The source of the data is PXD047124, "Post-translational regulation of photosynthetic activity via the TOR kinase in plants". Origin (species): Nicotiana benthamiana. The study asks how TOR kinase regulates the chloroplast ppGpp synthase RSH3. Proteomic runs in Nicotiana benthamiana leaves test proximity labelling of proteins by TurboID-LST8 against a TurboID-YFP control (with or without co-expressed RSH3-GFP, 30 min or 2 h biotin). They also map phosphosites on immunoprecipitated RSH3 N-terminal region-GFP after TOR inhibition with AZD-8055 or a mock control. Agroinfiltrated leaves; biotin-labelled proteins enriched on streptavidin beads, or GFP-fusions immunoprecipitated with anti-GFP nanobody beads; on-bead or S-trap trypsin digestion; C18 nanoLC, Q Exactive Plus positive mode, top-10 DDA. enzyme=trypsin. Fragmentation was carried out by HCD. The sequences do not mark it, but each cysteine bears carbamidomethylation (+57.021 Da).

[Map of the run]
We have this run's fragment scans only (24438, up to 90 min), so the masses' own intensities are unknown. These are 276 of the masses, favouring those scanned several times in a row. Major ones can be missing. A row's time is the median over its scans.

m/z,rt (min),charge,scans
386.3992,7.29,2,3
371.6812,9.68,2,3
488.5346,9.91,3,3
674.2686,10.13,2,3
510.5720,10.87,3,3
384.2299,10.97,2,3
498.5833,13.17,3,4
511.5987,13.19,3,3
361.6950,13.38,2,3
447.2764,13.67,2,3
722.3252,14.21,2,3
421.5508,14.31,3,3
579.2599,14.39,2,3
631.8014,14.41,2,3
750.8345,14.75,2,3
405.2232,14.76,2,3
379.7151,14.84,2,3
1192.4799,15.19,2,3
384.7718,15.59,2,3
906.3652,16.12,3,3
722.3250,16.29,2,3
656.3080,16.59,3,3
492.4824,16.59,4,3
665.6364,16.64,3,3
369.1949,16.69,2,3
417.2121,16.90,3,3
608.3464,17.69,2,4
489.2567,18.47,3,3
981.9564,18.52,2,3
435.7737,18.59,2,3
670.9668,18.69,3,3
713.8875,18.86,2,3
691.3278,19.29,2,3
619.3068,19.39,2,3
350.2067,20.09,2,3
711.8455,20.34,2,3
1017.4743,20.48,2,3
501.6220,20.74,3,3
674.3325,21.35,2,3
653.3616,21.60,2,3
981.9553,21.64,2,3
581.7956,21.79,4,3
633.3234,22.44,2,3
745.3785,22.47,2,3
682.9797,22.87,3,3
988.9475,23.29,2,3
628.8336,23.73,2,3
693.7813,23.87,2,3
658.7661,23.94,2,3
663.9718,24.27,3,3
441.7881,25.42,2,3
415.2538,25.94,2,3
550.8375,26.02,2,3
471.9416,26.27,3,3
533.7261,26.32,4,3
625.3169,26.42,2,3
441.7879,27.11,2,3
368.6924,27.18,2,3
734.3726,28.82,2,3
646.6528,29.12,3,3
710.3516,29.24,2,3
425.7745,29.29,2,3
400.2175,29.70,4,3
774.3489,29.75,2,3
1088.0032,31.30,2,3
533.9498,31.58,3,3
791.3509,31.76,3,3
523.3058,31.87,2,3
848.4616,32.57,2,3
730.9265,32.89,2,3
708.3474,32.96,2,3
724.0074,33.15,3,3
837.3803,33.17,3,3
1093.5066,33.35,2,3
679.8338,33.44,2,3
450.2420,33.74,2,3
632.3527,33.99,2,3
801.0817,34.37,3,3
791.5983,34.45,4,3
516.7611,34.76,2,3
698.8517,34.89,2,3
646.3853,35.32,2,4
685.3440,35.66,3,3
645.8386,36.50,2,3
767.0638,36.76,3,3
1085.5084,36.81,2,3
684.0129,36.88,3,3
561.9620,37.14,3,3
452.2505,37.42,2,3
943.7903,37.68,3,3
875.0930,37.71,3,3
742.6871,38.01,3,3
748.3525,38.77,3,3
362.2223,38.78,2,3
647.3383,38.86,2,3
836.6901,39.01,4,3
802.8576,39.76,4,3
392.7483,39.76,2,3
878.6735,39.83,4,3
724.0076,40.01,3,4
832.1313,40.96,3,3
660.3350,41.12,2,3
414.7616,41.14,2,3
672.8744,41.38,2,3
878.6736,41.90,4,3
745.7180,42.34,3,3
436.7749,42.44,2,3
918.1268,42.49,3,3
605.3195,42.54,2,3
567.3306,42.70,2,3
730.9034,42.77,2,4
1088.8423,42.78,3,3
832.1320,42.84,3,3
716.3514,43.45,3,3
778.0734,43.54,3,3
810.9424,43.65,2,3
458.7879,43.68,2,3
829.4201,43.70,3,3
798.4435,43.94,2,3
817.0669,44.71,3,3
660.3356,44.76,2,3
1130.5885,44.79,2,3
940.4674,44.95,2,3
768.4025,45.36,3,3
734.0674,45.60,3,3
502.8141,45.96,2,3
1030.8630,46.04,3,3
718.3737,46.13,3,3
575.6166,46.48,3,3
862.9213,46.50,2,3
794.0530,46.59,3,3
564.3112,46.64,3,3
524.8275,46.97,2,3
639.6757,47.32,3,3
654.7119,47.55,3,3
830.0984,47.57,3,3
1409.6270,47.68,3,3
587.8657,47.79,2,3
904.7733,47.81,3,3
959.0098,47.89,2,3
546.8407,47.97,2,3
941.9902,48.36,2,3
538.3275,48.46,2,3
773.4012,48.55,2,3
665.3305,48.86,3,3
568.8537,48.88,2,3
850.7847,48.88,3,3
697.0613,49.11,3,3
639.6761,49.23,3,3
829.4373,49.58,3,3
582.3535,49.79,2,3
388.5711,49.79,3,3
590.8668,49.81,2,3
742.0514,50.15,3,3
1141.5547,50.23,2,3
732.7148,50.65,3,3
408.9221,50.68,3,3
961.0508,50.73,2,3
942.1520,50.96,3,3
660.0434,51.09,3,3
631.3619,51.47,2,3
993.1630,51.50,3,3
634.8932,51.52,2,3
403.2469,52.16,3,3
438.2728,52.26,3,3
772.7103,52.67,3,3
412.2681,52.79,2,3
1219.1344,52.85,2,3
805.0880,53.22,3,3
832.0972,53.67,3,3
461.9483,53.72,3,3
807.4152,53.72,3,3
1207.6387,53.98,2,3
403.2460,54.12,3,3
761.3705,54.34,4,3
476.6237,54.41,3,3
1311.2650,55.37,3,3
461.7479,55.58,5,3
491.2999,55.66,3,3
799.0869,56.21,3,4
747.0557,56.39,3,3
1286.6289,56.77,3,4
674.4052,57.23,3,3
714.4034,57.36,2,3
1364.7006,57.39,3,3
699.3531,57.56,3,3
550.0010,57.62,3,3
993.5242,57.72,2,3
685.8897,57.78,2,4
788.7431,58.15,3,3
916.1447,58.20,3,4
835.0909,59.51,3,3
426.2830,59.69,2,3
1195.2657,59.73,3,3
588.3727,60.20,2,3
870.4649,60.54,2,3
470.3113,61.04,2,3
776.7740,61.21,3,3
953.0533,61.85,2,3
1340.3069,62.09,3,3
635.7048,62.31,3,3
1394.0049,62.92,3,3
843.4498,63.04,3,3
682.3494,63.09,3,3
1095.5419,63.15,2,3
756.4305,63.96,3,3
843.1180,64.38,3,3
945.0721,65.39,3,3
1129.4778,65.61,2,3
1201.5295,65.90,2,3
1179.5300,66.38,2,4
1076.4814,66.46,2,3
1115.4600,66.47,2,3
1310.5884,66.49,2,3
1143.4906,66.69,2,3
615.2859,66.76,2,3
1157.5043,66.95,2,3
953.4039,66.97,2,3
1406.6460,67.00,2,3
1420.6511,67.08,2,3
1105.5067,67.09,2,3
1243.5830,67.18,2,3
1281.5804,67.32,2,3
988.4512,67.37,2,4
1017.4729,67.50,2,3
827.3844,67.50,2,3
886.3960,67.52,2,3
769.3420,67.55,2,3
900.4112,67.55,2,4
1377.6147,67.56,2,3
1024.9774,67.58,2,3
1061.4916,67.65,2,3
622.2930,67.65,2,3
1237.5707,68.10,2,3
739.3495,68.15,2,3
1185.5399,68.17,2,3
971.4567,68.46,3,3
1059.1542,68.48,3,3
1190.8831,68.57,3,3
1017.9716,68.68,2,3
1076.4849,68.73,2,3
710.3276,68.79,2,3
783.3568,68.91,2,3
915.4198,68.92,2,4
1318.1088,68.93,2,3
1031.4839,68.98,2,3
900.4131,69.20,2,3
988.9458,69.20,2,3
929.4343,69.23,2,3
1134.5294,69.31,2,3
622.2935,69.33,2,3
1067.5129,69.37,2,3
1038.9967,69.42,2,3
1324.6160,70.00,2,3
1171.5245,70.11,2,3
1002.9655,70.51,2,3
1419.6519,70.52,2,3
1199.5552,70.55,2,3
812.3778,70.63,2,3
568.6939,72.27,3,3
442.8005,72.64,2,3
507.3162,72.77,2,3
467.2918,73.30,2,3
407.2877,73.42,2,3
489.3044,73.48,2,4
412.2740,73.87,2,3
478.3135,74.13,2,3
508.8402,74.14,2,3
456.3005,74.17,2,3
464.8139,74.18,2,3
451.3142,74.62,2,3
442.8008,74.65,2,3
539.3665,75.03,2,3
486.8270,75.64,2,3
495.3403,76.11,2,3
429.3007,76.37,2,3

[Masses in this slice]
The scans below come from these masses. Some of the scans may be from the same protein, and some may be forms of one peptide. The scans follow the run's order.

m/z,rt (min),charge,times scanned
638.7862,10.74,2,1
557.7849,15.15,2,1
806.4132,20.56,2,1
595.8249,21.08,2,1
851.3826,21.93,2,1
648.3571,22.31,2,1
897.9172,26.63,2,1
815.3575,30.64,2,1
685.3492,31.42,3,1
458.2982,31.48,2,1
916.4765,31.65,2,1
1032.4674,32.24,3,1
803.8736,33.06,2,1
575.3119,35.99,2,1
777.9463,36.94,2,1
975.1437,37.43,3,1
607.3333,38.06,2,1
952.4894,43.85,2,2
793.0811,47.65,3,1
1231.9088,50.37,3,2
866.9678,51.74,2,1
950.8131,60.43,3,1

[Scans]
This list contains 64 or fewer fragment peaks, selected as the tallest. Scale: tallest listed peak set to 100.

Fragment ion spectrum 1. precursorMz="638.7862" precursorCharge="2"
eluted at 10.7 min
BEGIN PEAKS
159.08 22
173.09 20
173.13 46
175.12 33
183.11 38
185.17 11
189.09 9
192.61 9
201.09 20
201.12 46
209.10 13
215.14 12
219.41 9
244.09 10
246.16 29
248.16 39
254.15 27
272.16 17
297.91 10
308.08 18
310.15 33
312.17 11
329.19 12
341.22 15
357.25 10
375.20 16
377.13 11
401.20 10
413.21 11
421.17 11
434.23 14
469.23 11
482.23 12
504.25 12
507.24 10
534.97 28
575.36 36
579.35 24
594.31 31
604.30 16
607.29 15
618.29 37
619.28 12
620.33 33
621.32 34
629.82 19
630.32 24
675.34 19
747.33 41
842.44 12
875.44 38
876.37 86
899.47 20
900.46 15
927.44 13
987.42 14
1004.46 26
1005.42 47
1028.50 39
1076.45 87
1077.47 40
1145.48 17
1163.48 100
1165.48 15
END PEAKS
Ion assignments: 1163.48 y_10; 1076.45 y_9; 876.37 y_7; 1005.42 y_8; 201.12 b_2; 173.13 a_2; 747.33 y_6; 183.11 b_2-H2O; 618.29 y_5; 175.12 y_1; 246.16 y_2; 254.15 b_3-H2O; 159.08 internal-SA; 173.09 internal-AE-CO; 201.09 internal-AE; 1145.48 y_10-H2O; 272.16 b_3; 375.20 y_3; 987.42 y_8-H2O; 401.20 b_4; 244.09 internal-EN
Likeliest peptide: ISAEEENEEAR - 0.99

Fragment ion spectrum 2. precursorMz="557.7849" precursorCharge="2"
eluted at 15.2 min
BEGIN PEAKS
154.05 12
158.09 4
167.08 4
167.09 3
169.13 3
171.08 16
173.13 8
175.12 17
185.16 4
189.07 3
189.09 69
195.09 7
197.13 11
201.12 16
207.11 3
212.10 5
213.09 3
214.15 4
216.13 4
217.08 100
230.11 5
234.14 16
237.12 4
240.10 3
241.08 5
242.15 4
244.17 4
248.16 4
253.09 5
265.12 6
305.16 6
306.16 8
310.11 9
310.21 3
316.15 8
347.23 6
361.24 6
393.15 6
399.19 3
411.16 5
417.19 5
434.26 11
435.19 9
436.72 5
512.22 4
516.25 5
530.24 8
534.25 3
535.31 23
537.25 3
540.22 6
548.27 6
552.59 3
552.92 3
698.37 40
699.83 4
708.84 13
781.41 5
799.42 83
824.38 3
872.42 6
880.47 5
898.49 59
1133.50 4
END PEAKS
Ion assignments: 217.08 b_2; 799.42 y_7; 189.09 a_2; 898.49 y_8; 698.37 y_6; 535.31 y_5; 234.14 y_2; 201.12 internal-VT; 434.26 y_4; 316.15 b_3; 173.13 internal-VT-CO; 347.23 y_3; 265.12 internal-TY; 781.41 y_7-H2O; 880.47 y_8-H2O; 216.13 y_2-H2O; 237.12 internal-TY-CO; 399.19 b_4-H2O
Likeliest peptide: SEVTYTSISK - 0.99

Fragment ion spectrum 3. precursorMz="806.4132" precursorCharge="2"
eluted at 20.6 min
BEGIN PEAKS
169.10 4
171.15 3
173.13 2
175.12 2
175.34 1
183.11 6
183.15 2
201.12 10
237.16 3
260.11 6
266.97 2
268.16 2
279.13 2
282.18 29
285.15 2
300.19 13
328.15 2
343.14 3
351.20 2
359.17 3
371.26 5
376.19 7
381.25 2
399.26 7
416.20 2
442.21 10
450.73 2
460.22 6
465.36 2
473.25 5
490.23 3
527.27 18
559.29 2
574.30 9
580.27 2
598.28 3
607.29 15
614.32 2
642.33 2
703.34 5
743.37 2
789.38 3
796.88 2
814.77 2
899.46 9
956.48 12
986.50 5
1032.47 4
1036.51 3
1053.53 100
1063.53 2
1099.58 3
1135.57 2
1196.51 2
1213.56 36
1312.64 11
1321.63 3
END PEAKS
Ion assignments: 1053.53 y_10; 1213.56 y_11; 282.18 b_3-H2O; 527.27 y_10²⁺; 607.29 y_11²⁺; 300.19 b_3; 956.48 y_9; 1312.64 y_12; 201.12 b_2; 574.30 y_5; 899.46 y_8; 399.26 b_4; 183.11 b_2-H2O; 460.22 internal-TVVC; 260.11 internal-VC; 473.25 y_4; 703.34 y_6; 371.26 a_4; 598.28 y_11-H2O²⁺; 359.17 internal-VVC; 1036.51 y_10-NH3; 173.13 a_2; 175.12 y_1; 559.29 b_5; 381.25 b_4-H2O; 351.20 internal-PGPV
Likeliest peptide: VTVVCPGPVETPNSR - 0.99

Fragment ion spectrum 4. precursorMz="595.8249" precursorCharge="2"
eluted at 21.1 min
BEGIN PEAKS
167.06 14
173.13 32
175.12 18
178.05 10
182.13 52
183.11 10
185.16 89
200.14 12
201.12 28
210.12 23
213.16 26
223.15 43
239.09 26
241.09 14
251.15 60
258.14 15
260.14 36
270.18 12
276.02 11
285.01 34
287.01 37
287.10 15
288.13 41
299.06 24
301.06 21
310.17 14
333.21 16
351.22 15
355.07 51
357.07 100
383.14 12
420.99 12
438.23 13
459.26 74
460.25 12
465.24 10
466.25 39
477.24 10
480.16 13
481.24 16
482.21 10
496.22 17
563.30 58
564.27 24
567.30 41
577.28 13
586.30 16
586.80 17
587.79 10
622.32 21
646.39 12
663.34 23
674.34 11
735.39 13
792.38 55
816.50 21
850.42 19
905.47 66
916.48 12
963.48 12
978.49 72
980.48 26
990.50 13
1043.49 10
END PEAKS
Ion assignments: 185.16 a_2; 459.26 y_4; 978.49 y_9; 213.16 b_2; 622.32 y_5; 735.39 y_6; 438.23 b_5-H2O; 270.18 b_3
Likeliest peptide: LVGADIYPNTK - 0.99

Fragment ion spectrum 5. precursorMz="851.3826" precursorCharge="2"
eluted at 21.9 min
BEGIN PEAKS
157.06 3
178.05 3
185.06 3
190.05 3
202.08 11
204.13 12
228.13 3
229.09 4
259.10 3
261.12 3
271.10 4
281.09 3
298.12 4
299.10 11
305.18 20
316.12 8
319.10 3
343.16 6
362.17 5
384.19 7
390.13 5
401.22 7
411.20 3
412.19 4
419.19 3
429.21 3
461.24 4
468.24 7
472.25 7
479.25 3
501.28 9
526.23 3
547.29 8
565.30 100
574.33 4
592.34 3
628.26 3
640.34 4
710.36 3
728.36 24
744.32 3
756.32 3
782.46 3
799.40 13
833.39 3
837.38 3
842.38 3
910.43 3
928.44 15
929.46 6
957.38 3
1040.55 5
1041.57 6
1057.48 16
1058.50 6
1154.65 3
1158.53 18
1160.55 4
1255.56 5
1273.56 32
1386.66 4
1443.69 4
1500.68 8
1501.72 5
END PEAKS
Ion assignments: 565.30 y_5; 1273.56 y_11; 728.36 y_6; 305.18 y_3; 1158.53 y_10; 1057.48 y_9; 928.44 y_8; 799.40 y_7; 204.13 y_2; 202.08 b_2; 299.10 b_4-NH3; 316.12 b_4; 547.29 y_5-H2O; 1500.68 y_14; 468.24 y_4; 401.22 a_5; 362.17 internal-PYT; 412.19 b_5-NH3; 298.12 b_4-H2O; 229.09 internal-NGG; 259.10 b_3; 429.21 b_5; 261.12 internal-YP; 910.43 y_8-H2O; 756.32 b_8-H2O; 957.38 b_10-NH3; 628.26 b_7-NH3; 228.13 internal-GGL; 419.19 internal-PYTG; 842.38 parent-H2O²⁺; 411.20 b_5-H2O; 185.06 b_2-NH3
Likeliest peptide: SNGGLDTEEAYPYTGK - 0.99

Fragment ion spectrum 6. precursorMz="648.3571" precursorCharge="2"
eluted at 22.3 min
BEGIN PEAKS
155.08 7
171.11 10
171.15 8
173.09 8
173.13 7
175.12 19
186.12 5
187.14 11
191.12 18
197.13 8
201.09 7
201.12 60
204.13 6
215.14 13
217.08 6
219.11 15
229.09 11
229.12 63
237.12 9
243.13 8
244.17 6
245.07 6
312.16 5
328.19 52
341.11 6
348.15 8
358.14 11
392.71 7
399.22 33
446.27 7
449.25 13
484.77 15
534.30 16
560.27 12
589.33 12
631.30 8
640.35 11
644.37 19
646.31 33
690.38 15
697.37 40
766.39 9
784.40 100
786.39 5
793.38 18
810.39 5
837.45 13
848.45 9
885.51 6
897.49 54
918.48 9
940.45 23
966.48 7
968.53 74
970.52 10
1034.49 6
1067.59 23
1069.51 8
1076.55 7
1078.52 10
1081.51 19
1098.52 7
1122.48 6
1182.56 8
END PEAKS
Ion assignments: 784.40 y_8; 968.53 y_10; 229.12 b_2; 201.12 a_2; 897.49 y_9; 328.19 b_3; 697.37 y_7; 399.22 b_4; 1067.59 y_11; 175.12 y_1; 534.30 y_11²⁺; 484.77 y_10²⁺; 449.25 y_9²⁺; 640.35 y_6; 171.11 internal-VA; 392.71 y_8²⁺; 446.27 y_4
Likeliest peptide: DIVALSGGHTLGR - 0.99
Looks chimeric with: ITDEFTGAGSIGK [z=2] - 204.13 y_2; 215.14 b_2; 589.33 y_7; 690.38 y_8; 837.45 y_9; 966.48 y_10; 1081.51 y_11; 1182.56 y_12

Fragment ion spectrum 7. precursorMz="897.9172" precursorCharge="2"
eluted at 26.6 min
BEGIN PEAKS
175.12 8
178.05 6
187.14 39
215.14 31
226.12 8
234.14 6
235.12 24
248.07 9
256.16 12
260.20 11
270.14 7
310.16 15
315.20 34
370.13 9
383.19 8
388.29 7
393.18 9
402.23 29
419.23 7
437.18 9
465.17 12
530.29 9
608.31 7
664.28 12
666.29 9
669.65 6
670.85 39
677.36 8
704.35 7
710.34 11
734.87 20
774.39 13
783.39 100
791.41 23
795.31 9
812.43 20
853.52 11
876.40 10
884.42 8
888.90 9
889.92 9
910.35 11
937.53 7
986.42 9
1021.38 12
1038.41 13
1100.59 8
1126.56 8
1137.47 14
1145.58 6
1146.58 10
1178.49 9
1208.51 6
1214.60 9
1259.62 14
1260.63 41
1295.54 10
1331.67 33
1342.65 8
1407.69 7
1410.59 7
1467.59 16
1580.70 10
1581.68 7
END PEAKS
Ion assignments: 187.14 a_2; 215.14 b_2; 1467.59 y_14; 1137.47 y_10; 1038.41 y_9; 1021.38 y_9-NH3; 664.28 y_6; 910.35 y_8; 1580.70 y_15; 1295.54 y_12; 795.31 y_7; 888.90 parent-H2O²⁺; 1410.59 y_13; 1208.51 y_11; 234.14 y_2
Likeliest peptide: TILGDSAVQDMGEEDSK - 0.90

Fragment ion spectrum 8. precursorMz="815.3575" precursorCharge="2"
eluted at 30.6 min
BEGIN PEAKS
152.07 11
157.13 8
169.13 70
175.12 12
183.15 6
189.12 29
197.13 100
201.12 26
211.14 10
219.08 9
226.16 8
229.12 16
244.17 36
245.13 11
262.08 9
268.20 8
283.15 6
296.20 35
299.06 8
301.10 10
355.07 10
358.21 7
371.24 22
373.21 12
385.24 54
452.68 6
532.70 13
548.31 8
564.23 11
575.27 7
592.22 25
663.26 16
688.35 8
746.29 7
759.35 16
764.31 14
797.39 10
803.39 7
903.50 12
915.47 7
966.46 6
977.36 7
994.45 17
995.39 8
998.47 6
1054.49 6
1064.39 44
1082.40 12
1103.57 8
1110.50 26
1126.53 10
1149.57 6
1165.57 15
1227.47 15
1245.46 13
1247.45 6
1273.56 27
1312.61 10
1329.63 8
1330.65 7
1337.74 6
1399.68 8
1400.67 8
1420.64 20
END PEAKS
Ion assignments: 385.24 y_4; 1064.39 b_10-H2O; 296.20 internal-PVV; 189.12 y_2; 592.22 b_5; 663.26 b_6; 1227.47 b_11-H2O; 764.31 b_7; 1245.46 b_11; 1082.40 b_10; 564.23 a_5; 262.08 b_2; 548.31 y_5; 746.29 b_7-H2O; 977.36 b_9-H2O
Likeliest peptide: NM[Oxidation]CGIATCASYPVVA - 0.99
Looks chimeric with: IPFYGSYTESDPVR [z=2] - 175.12 y_1; 211.14 b_2; 358.21 b_3; 371.24 y_3; 803.39 y_7; 1110.50 y_10; 1273.56 y_11; 1420.64 y_12

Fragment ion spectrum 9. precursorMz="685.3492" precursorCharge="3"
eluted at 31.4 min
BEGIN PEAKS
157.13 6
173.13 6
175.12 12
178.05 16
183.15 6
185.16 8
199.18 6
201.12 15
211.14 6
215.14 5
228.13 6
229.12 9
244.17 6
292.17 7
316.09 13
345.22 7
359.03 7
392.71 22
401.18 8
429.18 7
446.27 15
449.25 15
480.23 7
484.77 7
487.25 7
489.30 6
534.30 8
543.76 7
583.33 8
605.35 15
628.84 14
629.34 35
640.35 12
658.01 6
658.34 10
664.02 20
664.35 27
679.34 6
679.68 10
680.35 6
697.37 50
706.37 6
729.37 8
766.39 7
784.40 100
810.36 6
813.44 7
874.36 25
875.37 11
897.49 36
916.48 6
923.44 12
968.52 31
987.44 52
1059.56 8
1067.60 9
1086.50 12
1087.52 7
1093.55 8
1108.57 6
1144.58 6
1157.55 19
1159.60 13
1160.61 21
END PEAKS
Compared with scan 6, this peptide measures about 758.33 Da heavier. The peaks in common include scan 6's y_8, y_8²⁺, y_9, y_9²⁺, y_10, y_10²⁺, y_11 and y_11²⁺. Moved by the same mass: that scan's b_2 to 987.44 (b_9 here), b_4 to 1157.55 (b_11 here).
Ion assignments: 784.40 y_8; 987.44 b_9; 697.37 y_7; 897.49 y_9; 968.52 y_10; 664.35 parent-CH4SO³⁺ 13C; 874.36 b_8; 392.71 y_8²⁺; 664.02 parent-CH4SO³⁺; 1157.55 b_11; 449.25 y_9²⁺; 201.12 internal-LS; 446.27 y_4; 316.09 b_3; 923.44 b_9-CH4SO; 175.12 y_1; 640.35 y_6; 1067.60 y_11; 229.12 internal-DI; 583.33 y_5; 1093.55 b_11-CH4SO; 401.18 a_4; 534.30 y_11²⁺; 766.39 y_8-H2O; 429.18 b_4; 345.22 y_3; 484.77 y_10²⁺; 813.44 y_16²⁺; 543.76 b_10²⁺; 292.17 y_5²⁺; 173.13 internal-LS-CO; 680.35 y_7-NH3; 810.36 b_8-CH4SO; 679.34 b_13²⁺; 215.14 internal-TL
Likeliest peptide: [Gln->pyro-Glu]-QM[Oxidation]GLSDKDIVALSGGHTLGR - 0.99

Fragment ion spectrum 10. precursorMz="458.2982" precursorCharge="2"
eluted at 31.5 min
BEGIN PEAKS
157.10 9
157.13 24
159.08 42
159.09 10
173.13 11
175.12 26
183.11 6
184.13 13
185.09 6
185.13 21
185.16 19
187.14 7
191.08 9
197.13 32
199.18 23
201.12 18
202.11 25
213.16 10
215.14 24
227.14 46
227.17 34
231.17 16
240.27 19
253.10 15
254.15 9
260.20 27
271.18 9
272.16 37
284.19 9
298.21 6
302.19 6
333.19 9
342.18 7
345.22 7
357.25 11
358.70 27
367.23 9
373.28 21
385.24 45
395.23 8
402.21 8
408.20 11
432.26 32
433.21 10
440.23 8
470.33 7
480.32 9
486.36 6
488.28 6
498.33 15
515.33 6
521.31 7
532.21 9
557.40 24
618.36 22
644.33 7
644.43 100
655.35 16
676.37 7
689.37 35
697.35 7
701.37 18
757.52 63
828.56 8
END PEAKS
Ion assignments: 644.43 y_6; 757.52 y_7; 385.24 internal-LSAI; 159.08 b_2; 272.16 b_3; 260.20 y_2; 557.40 y_5; 373.28 y_3; 254.15 b_3-H2O; 828.56 y_8; 298.21 internal-AIL; 486.36 y_4
Likeliest peptide: SALSAILLK - 0.99

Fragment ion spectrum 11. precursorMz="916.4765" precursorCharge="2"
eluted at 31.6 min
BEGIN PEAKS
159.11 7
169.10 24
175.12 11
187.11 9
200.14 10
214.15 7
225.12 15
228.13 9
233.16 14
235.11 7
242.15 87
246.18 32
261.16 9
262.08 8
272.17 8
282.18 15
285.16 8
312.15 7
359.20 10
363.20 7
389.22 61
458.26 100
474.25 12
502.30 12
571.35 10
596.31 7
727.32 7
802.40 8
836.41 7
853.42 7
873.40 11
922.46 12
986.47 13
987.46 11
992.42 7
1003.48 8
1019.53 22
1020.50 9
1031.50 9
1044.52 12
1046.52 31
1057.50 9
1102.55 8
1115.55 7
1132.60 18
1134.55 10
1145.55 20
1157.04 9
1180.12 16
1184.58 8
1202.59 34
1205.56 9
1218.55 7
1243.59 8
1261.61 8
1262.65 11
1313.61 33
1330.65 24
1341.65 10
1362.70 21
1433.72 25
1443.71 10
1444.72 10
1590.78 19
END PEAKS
Ion assignments: 458.26 y_4; 242.15 b_2; 389.22 b_3; 1202.59 y_11; 1313.61 y_12-NH3; 246.18 y_2; 1330.65 y_12; 1590.78 y_14; 225.12 b_2-NH3; 1044.52 y_9; 502.30 b_4; 1444.72 y_13 13C; 1443.71 y_13; 571.35 y_5; 1184.58 y_11-H2O; 1261.61 b_11; 1243.59 b_11-H2O; 214.15 a_2; 312.15 internal-PDV
Likeliest peptide: IQFIQGTDEQTIPDVK - 0.99

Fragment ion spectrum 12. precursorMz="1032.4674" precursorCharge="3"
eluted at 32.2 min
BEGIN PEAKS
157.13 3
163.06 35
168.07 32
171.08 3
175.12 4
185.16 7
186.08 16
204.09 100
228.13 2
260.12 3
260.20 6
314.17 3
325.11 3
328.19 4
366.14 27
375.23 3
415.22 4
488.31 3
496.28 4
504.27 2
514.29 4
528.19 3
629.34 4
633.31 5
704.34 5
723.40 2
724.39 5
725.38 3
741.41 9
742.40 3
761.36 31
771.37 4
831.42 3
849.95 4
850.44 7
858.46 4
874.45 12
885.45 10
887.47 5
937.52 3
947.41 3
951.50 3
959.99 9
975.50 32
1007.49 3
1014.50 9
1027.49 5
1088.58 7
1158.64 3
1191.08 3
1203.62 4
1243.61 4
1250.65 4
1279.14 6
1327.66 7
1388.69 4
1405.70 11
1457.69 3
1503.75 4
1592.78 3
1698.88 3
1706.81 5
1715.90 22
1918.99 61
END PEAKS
Ion assignments: 204.09 HexNAc oxonium; 1918.99 Y1; 168.07 HexNAc-2H2O oxonium; 975.50 y_9; 761.36 y_7; 366.14 HexHexNAc oxonium; 1715.90 Y0; 186.08 HexNAc-H2O oxonium; 874.45 y_8; 741.41 b_7; 959.99 Y1²⁺; 1088.58 y_10; 185.16 a_2; 1327.66 b_13; 260.20 y_2; 633.31 y_5; 704.34 y_6; 724.39 b_7-NH3; 328.19 b_3; 415.22 b_4; 514.29 b_5; 858.46 Y0²⁺; 496.28 b_5-H2O; 1503.75 y_14; 937.52 b_9-H2O; 528.19 Hex2HexNAc oxonium; 504.27 y_4; 228.13 internal-NI; 723.40 b_7-H2O
Likeliest peptide: VIDSVNITLGAEDELK, glycosylated (about 1378 Da of glycan, composition uncertain), taking the precursor as the M+1 isotope peak - 0.90

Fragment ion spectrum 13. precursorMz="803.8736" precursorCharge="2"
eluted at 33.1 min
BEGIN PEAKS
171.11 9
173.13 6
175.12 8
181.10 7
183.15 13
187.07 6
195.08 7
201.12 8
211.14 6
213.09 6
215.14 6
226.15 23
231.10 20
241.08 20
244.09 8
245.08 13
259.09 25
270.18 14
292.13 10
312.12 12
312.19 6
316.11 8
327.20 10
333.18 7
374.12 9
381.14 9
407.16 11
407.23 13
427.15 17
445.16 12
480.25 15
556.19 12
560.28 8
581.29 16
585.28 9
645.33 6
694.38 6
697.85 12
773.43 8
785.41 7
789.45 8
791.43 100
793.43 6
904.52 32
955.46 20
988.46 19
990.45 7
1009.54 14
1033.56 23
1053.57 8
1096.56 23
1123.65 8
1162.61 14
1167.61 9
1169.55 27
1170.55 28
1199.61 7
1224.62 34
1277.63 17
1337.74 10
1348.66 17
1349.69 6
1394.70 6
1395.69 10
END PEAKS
Ion assignments: 791.43 y_7; 904.52 y_8; 259.09 b_2; 1033.56 y_9; 231.10 a_2; 241.08 b_2-H2O; 1277.63 y_11; 427.15 b_4-H2O; 1348.66 y_12; 581.29 y_5; 480.25 y_4; 1162.61 y_10; 183.15 internal-LP-CO; 245.08 internal-DE; 556.19 b_5-H2O; 445.16 b_4; 312.12 b_3-H2O; 374.12 internal-DEE; 773.43 y_7-H2O; 316.11 internal-EAD; 333.18 y_3; 187.07 internal-AD; 211.14 internal-LP; 312.19 internal-PLT; 215.14 internal-LT; 645.33 internal-PLTFAD; 694.38 y_6
Likeliest peptide: EEADEELPLTFADK - 0.90

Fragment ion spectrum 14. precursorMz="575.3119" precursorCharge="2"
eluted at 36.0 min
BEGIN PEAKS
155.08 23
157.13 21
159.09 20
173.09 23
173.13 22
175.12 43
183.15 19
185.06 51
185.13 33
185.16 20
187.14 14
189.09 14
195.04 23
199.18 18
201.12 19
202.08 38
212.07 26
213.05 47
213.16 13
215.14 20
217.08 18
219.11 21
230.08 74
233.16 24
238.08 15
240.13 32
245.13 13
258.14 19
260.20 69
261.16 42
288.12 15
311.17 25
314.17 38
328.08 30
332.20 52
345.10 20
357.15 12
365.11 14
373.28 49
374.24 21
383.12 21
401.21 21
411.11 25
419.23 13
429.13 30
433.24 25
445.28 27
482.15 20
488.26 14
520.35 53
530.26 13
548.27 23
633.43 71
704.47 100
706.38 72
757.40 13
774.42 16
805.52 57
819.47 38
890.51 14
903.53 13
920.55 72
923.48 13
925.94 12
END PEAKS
Ion assignments: 704.47 y_6; 230.08 b_2; 920.55 y_8; 633.43 y_5; 260.20 y_2; 805.52 y_7; 520.35 y_4; 332.20 internal-ALF; 373.28 y_3; 213.05 b_2-NH3; 202.08 a_2; 328.08 b_3-NH3; 429.13 b_4-NH3; 445.28 internal-ALFI; 212.07 b_2-H2O; 433.24 internal-TALF; 345.10 b_3; 288.12 internal-DTA
Likeliest peptide: DNDTALFILK - 0.99
Looks chimeric with: GVTALGFDLVR [z=2] - 175.12 y_1; 258.14 b_3; 706.38 y_6; 819.47 y_7; 890.51 y_8

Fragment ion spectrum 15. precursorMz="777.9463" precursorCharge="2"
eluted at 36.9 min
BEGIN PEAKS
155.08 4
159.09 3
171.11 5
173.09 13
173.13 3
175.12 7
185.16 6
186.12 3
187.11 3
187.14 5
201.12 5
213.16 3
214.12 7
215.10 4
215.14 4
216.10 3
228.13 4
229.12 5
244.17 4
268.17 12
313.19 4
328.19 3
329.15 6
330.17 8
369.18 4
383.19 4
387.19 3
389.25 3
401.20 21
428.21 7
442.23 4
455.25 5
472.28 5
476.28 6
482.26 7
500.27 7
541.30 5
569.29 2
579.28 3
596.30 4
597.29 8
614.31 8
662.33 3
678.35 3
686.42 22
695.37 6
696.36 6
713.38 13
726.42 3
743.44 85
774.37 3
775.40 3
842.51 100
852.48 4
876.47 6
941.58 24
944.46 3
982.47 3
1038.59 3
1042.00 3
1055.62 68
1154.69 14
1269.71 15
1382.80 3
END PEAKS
Ion assignments: 842.51 y_8; 743.44 y_7; 1055.62 y_10; 941.58 y_9; 686.42 y_6; 401.20 b_4; 1269.71 y_12; 1154.69 y_11; 173.09 b_2; 713.38 b_7; 268.17 b_3-H2O; 597.29 b_6-NH3; 330.17 internal-TLD; 614.31 b_6; 482.26 b_5-H2O; 175.12 y_1; 500.27 b_5; 214.12 internal-VN; 428.21 internal-DVNV; 695.37 b_7-H2O; 696.36 b_7-NH3; 476.28 y_4; 329.15 internal-DVN; 229.12 internal-LD; 187.14 internal-TL-CO; 201.12 internal-IS; 472.28 a_5; 313.19 internal-VNV; 596.30 b_6-H2O; 215.14 internal-TL; 383.19 b_4-H2O; 215.10 internal-DV; 155.08 b_2-H2O; 442.23 internal-LDVN; 187.11 internal-DV-CO; 726.42 y_7-NH3; 173.13 internal-IS-CO; 1038.59 y_10-NH3; 328.19 internal-LDV; 186.12 internal-VN-CO; 389.25 y_3; 1382.80 y_13
Likeliest peptide: ATLDVNVVGPISLTR - 0.99

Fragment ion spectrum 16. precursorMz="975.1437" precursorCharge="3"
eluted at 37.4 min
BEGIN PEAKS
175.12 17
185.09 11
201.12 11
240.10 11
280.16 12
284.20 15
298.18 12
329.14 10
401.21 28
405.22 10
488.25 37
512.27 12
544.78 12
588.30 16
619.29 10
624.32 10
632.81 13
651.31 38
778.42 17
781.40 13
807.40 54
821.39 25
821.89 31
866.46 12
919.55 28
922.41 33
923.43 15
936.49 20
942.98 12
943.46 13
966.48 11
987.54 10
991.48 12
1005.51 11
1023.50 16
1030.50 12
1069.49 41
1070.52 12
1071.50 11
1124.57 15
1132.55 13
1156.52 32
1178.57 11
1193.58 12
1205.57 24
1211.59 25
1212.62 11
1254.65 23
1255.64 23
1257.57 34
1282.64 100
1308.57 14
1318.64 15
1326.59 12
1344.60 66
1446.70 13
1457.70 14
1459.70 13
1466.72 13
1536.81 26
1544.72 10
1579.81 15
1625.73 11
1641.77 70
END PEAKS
Ion assignments: 1282.64 b_12; 1641.77 y_15; 1344.60 y_12; 807.40 y_7; 1069.49 y_9; 651.31 y_5; 488.25 y_4; 1257.57 y_11; 922.41 y_8; 1156.52 y_10; 821.89 y_15²⁺ 13C; 401.21 y_3; 821.39 y_15²⁺; 1211.59 b_11; 1255.64 a_12 13C; 1254.65 a_12; 936.49 b_8; 778.42 b_6; 175.12 y_1; 1579.81 b_15; 1124.57 b_10; 1457.70 y_13; 781.40 b_15-H2O²⁺; 632.81 b_12-H2O²⁺; 1466.72 b_14; 512.27 b_9²⁺; 1193.58 b_11-H2O; 280.16 internal-PSL-H2O; 298.18 internal-PSL; 1326.59 y_12-H2O; 185.09 internal-PS; 201.12 internal-IS; 1005.51 b_9-H2O; 1544.72 y_14; 405.22 b_3
Likeliest peptide: TFRPYISASTSAPSLSTSFDGVYSPER - 0.99

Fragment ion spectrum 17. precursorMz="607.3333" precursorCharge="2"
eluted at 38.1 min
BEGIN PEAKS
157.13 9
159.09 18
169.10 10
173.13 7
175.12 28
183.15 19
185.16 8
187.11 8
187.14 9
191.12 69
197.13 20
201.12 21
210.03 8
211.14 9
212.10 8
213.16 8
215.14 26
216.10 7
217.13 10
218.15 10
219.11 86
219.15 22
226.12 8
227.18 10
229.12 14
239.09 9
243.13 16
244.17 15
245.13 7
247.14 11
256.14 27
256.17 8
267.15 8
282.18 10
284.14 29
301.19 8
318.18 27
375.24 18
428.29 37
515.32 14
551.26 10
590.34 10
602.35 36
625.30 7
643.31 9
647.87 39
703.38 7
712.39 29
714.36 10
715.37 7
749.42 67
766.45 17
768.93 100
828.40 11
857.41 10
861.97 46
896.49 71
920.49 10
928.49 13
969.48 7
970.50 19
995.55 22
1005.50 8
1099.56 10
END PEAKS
Ion assignments: 219.11 b_2; 896.49 y_8; 191.12 a_2; 749.42 y_7; 428.29 y_4; 602.35 y_6; 318.18 b_3; 995.55 y_9; 201.12 y_2-NH3; 515.32 y_5; 282.18 internal-PIA; 218.15 y_2
Likeliest peptide: AFVFFSSPIAK - 0.99

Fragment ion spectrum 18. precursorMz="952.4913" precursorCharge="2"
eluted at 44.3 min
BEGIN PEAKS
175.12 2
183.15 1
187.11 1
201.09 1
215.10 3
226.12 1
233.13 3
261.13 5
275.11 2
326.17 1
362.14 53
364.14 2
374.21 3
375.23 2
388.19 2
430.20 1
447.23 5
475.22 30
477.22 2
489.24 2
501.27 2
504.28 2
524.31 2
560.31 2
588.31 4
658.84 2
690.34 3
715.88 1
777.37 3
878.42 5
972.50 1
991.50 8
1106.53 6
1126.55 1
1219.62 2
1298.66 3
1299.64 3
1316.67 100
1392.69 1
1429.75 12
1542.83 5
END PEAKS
Ion assignments: 1316.67 y_12; 362.14 b_3; 475.22 b_4; 1429.75 y_13; 991.50 y_9; 1106.53 y_10; 1542.83 y_14; 261.13 internal-M[Oxidation]I; 878.42 y_8; 447.23 a_4; 588.31 b_5; 374.21 internal-M[Oxidation]IL; 215.10 b_2; 777.37 y_7; 233.13 internal-M[Oxidation]I-CO; 1299.64 y_12-NH3; 1298.66 y_12-H2O; 690.34 y_6; 560.31 a_5; 658.84 y_12²⁺; 175.12 y_1; 1219.62 y_11; 375.23 y_3; 524.31 b_5-CH4SO; 504.28 y_4; 187.11 a_2; 326.17 internal-PLD
Likeliest peptide: DVM[Oxidation]ILPLDLTSGEESLR - 0.99

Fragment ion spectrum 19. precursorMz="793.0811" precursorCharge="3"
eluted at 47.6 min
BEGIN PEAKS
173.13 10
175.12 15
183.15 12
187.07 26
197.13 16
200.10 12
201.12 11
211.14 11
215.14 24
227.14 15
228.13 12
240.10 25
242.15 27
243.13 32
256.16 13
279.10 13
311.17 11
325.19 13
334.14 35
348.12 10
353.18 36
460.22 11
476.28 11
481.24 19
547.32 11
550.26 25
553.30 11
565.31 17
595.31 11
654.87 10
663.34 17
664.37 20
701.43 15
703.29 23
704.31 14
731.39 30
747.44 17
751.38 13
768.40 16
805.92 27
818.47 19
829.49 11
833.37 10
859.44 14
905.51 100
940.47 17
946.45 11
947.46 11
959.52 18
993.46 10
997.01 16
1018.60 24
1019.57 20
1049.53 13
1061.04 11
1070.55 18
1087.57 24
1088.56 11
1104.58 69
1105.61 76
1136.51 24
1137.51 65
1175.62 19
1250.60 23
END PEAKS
Ion assignments: 242.15 b_2; 1087.57 y_10; 1070.55 y_10-NH3; 701.43 y_7; 175.12 y_1; 325.19 b_3-CH4SO; 947.46 b_8 13C; 946.45 b_8; 829.49 y_8; 833.37 b_7
Likeliest peptide: LQM[Oxidation]VSEEIAASLEEQSAAALLR picked at isotope +2 - 0.80

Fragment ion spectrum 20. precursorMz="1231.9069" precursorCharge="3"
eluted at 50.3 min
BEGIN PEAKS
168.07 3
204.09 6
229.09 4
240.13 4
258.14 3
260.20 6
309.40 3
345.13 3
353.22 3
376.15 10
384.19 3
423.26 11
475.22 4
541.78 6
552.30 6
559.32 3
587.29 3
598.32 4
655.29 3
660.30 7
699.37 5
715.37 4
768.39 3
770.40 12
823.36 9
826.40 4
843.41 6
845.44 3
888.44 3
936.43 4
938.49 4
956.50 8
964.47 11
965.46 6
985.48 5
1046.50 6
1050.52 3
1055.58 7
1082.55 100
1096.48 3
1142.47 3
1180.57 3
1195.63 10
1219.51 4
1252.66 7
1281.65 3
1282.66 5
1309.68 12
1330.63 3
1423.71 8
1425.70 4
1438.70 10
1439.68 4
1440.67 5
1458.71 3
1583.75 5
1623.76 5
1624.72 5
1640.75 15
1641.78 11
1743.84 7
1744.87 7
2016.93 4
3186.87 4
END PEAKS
Ion assignments: 1082.55 y_9; 1640.75 y_15; 770.40 y_6; 1309.68 y_12; 423.26 y_3; 1195.63 y_10; 956.50 b_9; 1423.71 y_13; 1252.66 y_11; 1055.58 b_10; 660.30 internal-PSQAFE; 260.20 y_2; 552.30 y_4; 541.78 y_9²⁺; 843.41 b_8; 1583.75 y_14; 1440.67 b_14-H2O; 699.37 y_5; 1623.76 y_15-NH3; 985.48 y_8; 240.13 b_3-H2O; 938.49 b_9-H2O; 826.40 b_8-NH3; 715.37 b_7; 598.32 y_10²⁺; 229.09 internal-NGG; 2016.93 y_18; 1330.63 b_12; 587.29 b_6; 1458.71 b_14; 258.14 b_3; 353.22 b_4-H2O
Likeliest peptide: GISLSEQQLVDCAGAFN[Deamidated]NFGCNGGLPSQAFEYIK picked at isotope +1 - 0.50; or GISLSEQQLVDCAGAFNN[Deamidated]FGCNGGLPSQAFEYIK picked at isotope +1 - 0.30; or GISLSEQQLVDCAGAFNNFGCNGGLPSQAFEYIK picked at isotope +2 - 0.10
Either deamidation, or the instrument picked a heavier isotope.

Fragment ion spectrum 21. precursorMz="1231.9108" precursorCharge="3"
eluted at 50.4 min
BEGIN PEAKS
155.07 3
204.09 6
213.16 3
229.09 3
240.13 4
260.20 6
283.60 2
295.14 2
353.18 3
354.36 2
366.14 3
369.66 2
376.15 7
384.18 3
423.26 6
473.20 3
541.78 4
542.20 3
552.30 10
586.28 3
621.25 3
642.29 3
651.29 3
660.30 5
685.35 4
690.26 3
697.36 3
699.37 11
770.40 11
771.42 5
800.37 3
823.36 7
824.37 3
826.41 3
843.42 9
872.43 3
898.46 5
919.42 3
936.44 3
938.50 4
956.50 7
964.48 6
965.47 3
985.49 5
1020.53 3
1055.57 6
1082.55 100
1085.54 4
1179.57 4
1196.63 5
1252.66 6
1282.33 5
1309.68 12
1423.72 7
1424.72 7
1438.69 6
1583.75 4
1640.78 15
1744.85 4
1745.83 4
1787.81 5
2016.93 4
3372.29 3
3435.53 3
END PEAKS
Ion assignments: 1082.55 y_9; 1640.78 y_15; 1309.68 y_12; 770.40 y_6; 699.37 y_5; 552.30 y_4; 843.42 b_8; 1424.72 y_13 13C; 1423.72 y_13; 956.50 b_9; 1055.57 b_10; 260.20 y_2; 423.26 y_3; 1252.66 y_11; 660.30 internal-PSQAFE; 898.46 y_7; 985.49 y_8; 1583.75 y_14; 938.50 b_9-H2O; 240.13 b_3-H2O; 541.78 y_9²⁺; 473.20 internal-SEQQ; 384.18 internal-PSQA; 229.09 internal-NN; 213.16 internal-LV
Likeliest peptide: GISLSEQQLVDCAGAFNNFGCNGGLPSQAFEYIK picked at isotope +2 - 0.55; or GISLSEQQLVDCAGAFN[Deamidated]NFGCNGGLPSQAFEYIK picked at isotope +1 - 0.20; or GISLSEQQLVDCAGAFNN[Deamidated]FGCNGGLPSQAFEYIK picked at isotope +1 - 0.10
Either deamidation, or the instrument picked a heavier isotope.

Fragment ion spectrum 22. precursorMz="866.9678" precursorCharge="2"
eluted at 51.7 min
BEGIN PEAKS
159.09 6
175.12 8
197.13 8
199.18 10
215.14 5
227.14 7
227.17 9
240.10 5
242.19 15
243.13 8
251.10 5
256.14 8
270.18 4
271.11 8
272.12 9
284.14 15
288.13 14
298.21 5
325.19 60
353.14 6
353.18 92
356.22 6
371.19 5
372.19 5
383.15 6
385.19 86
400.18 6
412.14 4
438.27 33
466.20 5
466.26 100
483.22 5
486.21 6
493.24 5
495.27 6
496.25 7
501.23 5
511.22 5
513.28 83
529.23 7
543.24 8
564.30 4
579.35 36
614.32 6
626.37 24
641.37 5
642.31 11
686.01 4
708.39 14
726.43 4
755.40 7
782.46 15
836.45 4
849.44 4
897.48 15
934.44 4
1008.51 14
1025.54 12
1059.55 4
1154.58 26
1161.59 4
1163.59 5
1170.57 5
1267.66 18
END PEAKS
Ion assignments: -
Likeliest peptide: not identified

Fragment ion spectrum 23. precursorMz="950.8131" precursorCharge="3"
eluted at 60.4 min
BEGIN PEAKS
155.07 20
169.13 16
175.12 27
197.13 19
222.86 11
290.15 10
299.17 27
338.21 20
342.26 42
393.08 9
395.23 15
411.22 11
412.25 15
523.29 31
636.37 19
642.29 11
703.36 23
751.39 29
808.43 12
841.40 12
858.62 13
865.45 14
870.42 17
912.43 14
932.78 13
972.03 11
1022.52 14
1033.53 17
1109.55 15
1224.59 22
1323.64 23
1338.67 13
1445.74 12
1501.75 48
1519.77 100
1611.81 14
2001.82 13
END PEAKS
Ion assignments: -
Likeliest peptide: unknown

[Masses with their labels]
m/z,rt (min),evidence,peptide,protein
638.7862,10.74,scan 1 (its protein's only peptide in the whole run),ISAEEENEEAR,Golgin candidate 5 isoform X1 (A0A1U7WKS5) (rests on one peptide)
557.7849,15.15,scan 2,SEVTYTSISK,Protein IQ-DOMAIN 32 (A0A1U7Y9Y8)
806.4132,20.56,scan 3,VTVVCPGPVETPNSR,Dehydrogenase/reductase SDR family member 7 (A0A1U7XNS1)
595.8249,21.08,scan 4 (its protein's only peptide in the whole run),LVGADIYPNTK,Serine/threonine-protein phosphatase 6 regulatory subunit 3-like isoform X1 (A0A1U7XLE5) (rests on one peptide)
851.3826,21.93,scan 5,SNGGLDTEEAYPYTGK,Cysteine proteinase 3 (A0A1U7W460)
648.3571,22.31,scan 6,DIVALSGGHTLGR,APX
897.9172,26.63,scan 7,TILGDSAVQDMGEEDSK,Uncharacterized protein LOC104219361 (A0A1U7VPL1)
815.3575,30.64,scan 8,NM[Oxidation]CGIATCASYPVVA,Cysteine proteinase 3 (A0A1U7W460)
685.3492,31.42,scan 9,[Gln->pyro-Glu]-QM[Oxidation]GLSDKDIVALSGGHTLGR,APX
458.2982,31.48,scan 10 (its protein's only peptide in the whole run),SALSAILLK,Conserved oligomeric Golgi complex subunit 7 (A0A1U7XBE1) (rests on one peptide)
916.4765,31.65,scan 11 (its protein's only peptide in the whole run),IQFIQGTDEQTIPDVK,Photosystem II reaction center Psb28 protein (A0A1U7YXB4) (rests on one peptide)
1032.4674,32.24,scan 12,"VIDSVNITLGAEDELK carrying about 1378 Da of N-glycan of unsettled composition, taking the precursor as the M+1 isotope peak",Cysteine proteinase 3 (A0A1U7W460)
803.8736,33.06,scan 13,EEADEELPLTFADK,Phospholipase SGR2 (A0A1U7WL27)
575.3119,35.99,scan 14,DNDTALFILK,Phospholipase SGR2 (A0A1U7WL27)
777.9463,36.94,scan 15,ATLDVNVVGPISLTR,Dehydrogenase/reductase SDR family member 7 (A0A1U7XNS1)
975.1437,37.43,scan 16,TFRPYISASTSAPSLSTSFDGVYSPER,Uncharacterized protein LOC104219361 (A0A1U7VPL1)
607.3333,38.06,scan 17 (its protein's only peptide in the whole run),AFVFFSSPIAK,SNARE-interacting protein KEULE isoform X1 (A0A1U7V9N3) (rests on one peptide)
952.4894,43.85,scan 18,DVM[Oxidation]ILPLDLTSGEESLR,Dehydrogenase/reductase SDR family member 7 (A0A1U7XNS1) (or a close relative)
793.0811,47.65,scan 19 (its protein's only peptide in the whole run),LQM[Oxidation]VSEEIAASLEEQSAAALLR picked at isotope +2 (uncertain),"Conserved oligomeric Golgi complex subunit 7 (A0A1U7XBE1), if the peptide is right (rests on one peptide)"
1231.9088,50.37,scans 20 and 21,GISLSEQQLVDCAGAFNNFGCNGGLPSQAFEYIK picked at isotope +2 (uncertain),Cysteine proteinase 3 (A0A1U7W460)
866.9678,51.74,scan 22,not assigned,-
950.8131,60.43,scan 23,not assigned,-

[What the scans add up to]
- Scans 3, 15 and 18: 3 peptides of Dehydrogenase/reductase SDR family member 7 (LOC104238569, A0A1U7XNS1, Nicotiana sylvestris). These scans cover residues 93-109, 150-164 and 221-235 of its 318 residues. 1 of the peptides could also come from a close relative.
- Scans 5, 8, 12, 20 and 21: 4 peptides of Cysteine proteinase 3 (LOC104224819, A0A1U7W460, Nicotiana sylvestris). These scans cover residues 187-236, 251-266 and 346-360 of its 360 residues.
- Scans 6 and 9: 2 peptides of Ascorbate peroxidase (APX, Q42941, Nicotiana tabacum). These scans cover residues 148-167 of its 250 residues.
- Scans 7 and 16: 2 peptides of Uncharacterized protein LOC104219361 (LOC104219361, A0A1U7VPL1, Nicotiana sylvestris). These scans cover residues 10-36 and 838-854 of its 1122 residues.
- Scans 13 and 14: 2 peptides of Phospholipase SGR2 (LOC104227435, A0A1U7WL27, Nicotiana sylvestris). These scans cover residues 704-713 and 748-761 of its 777 residues.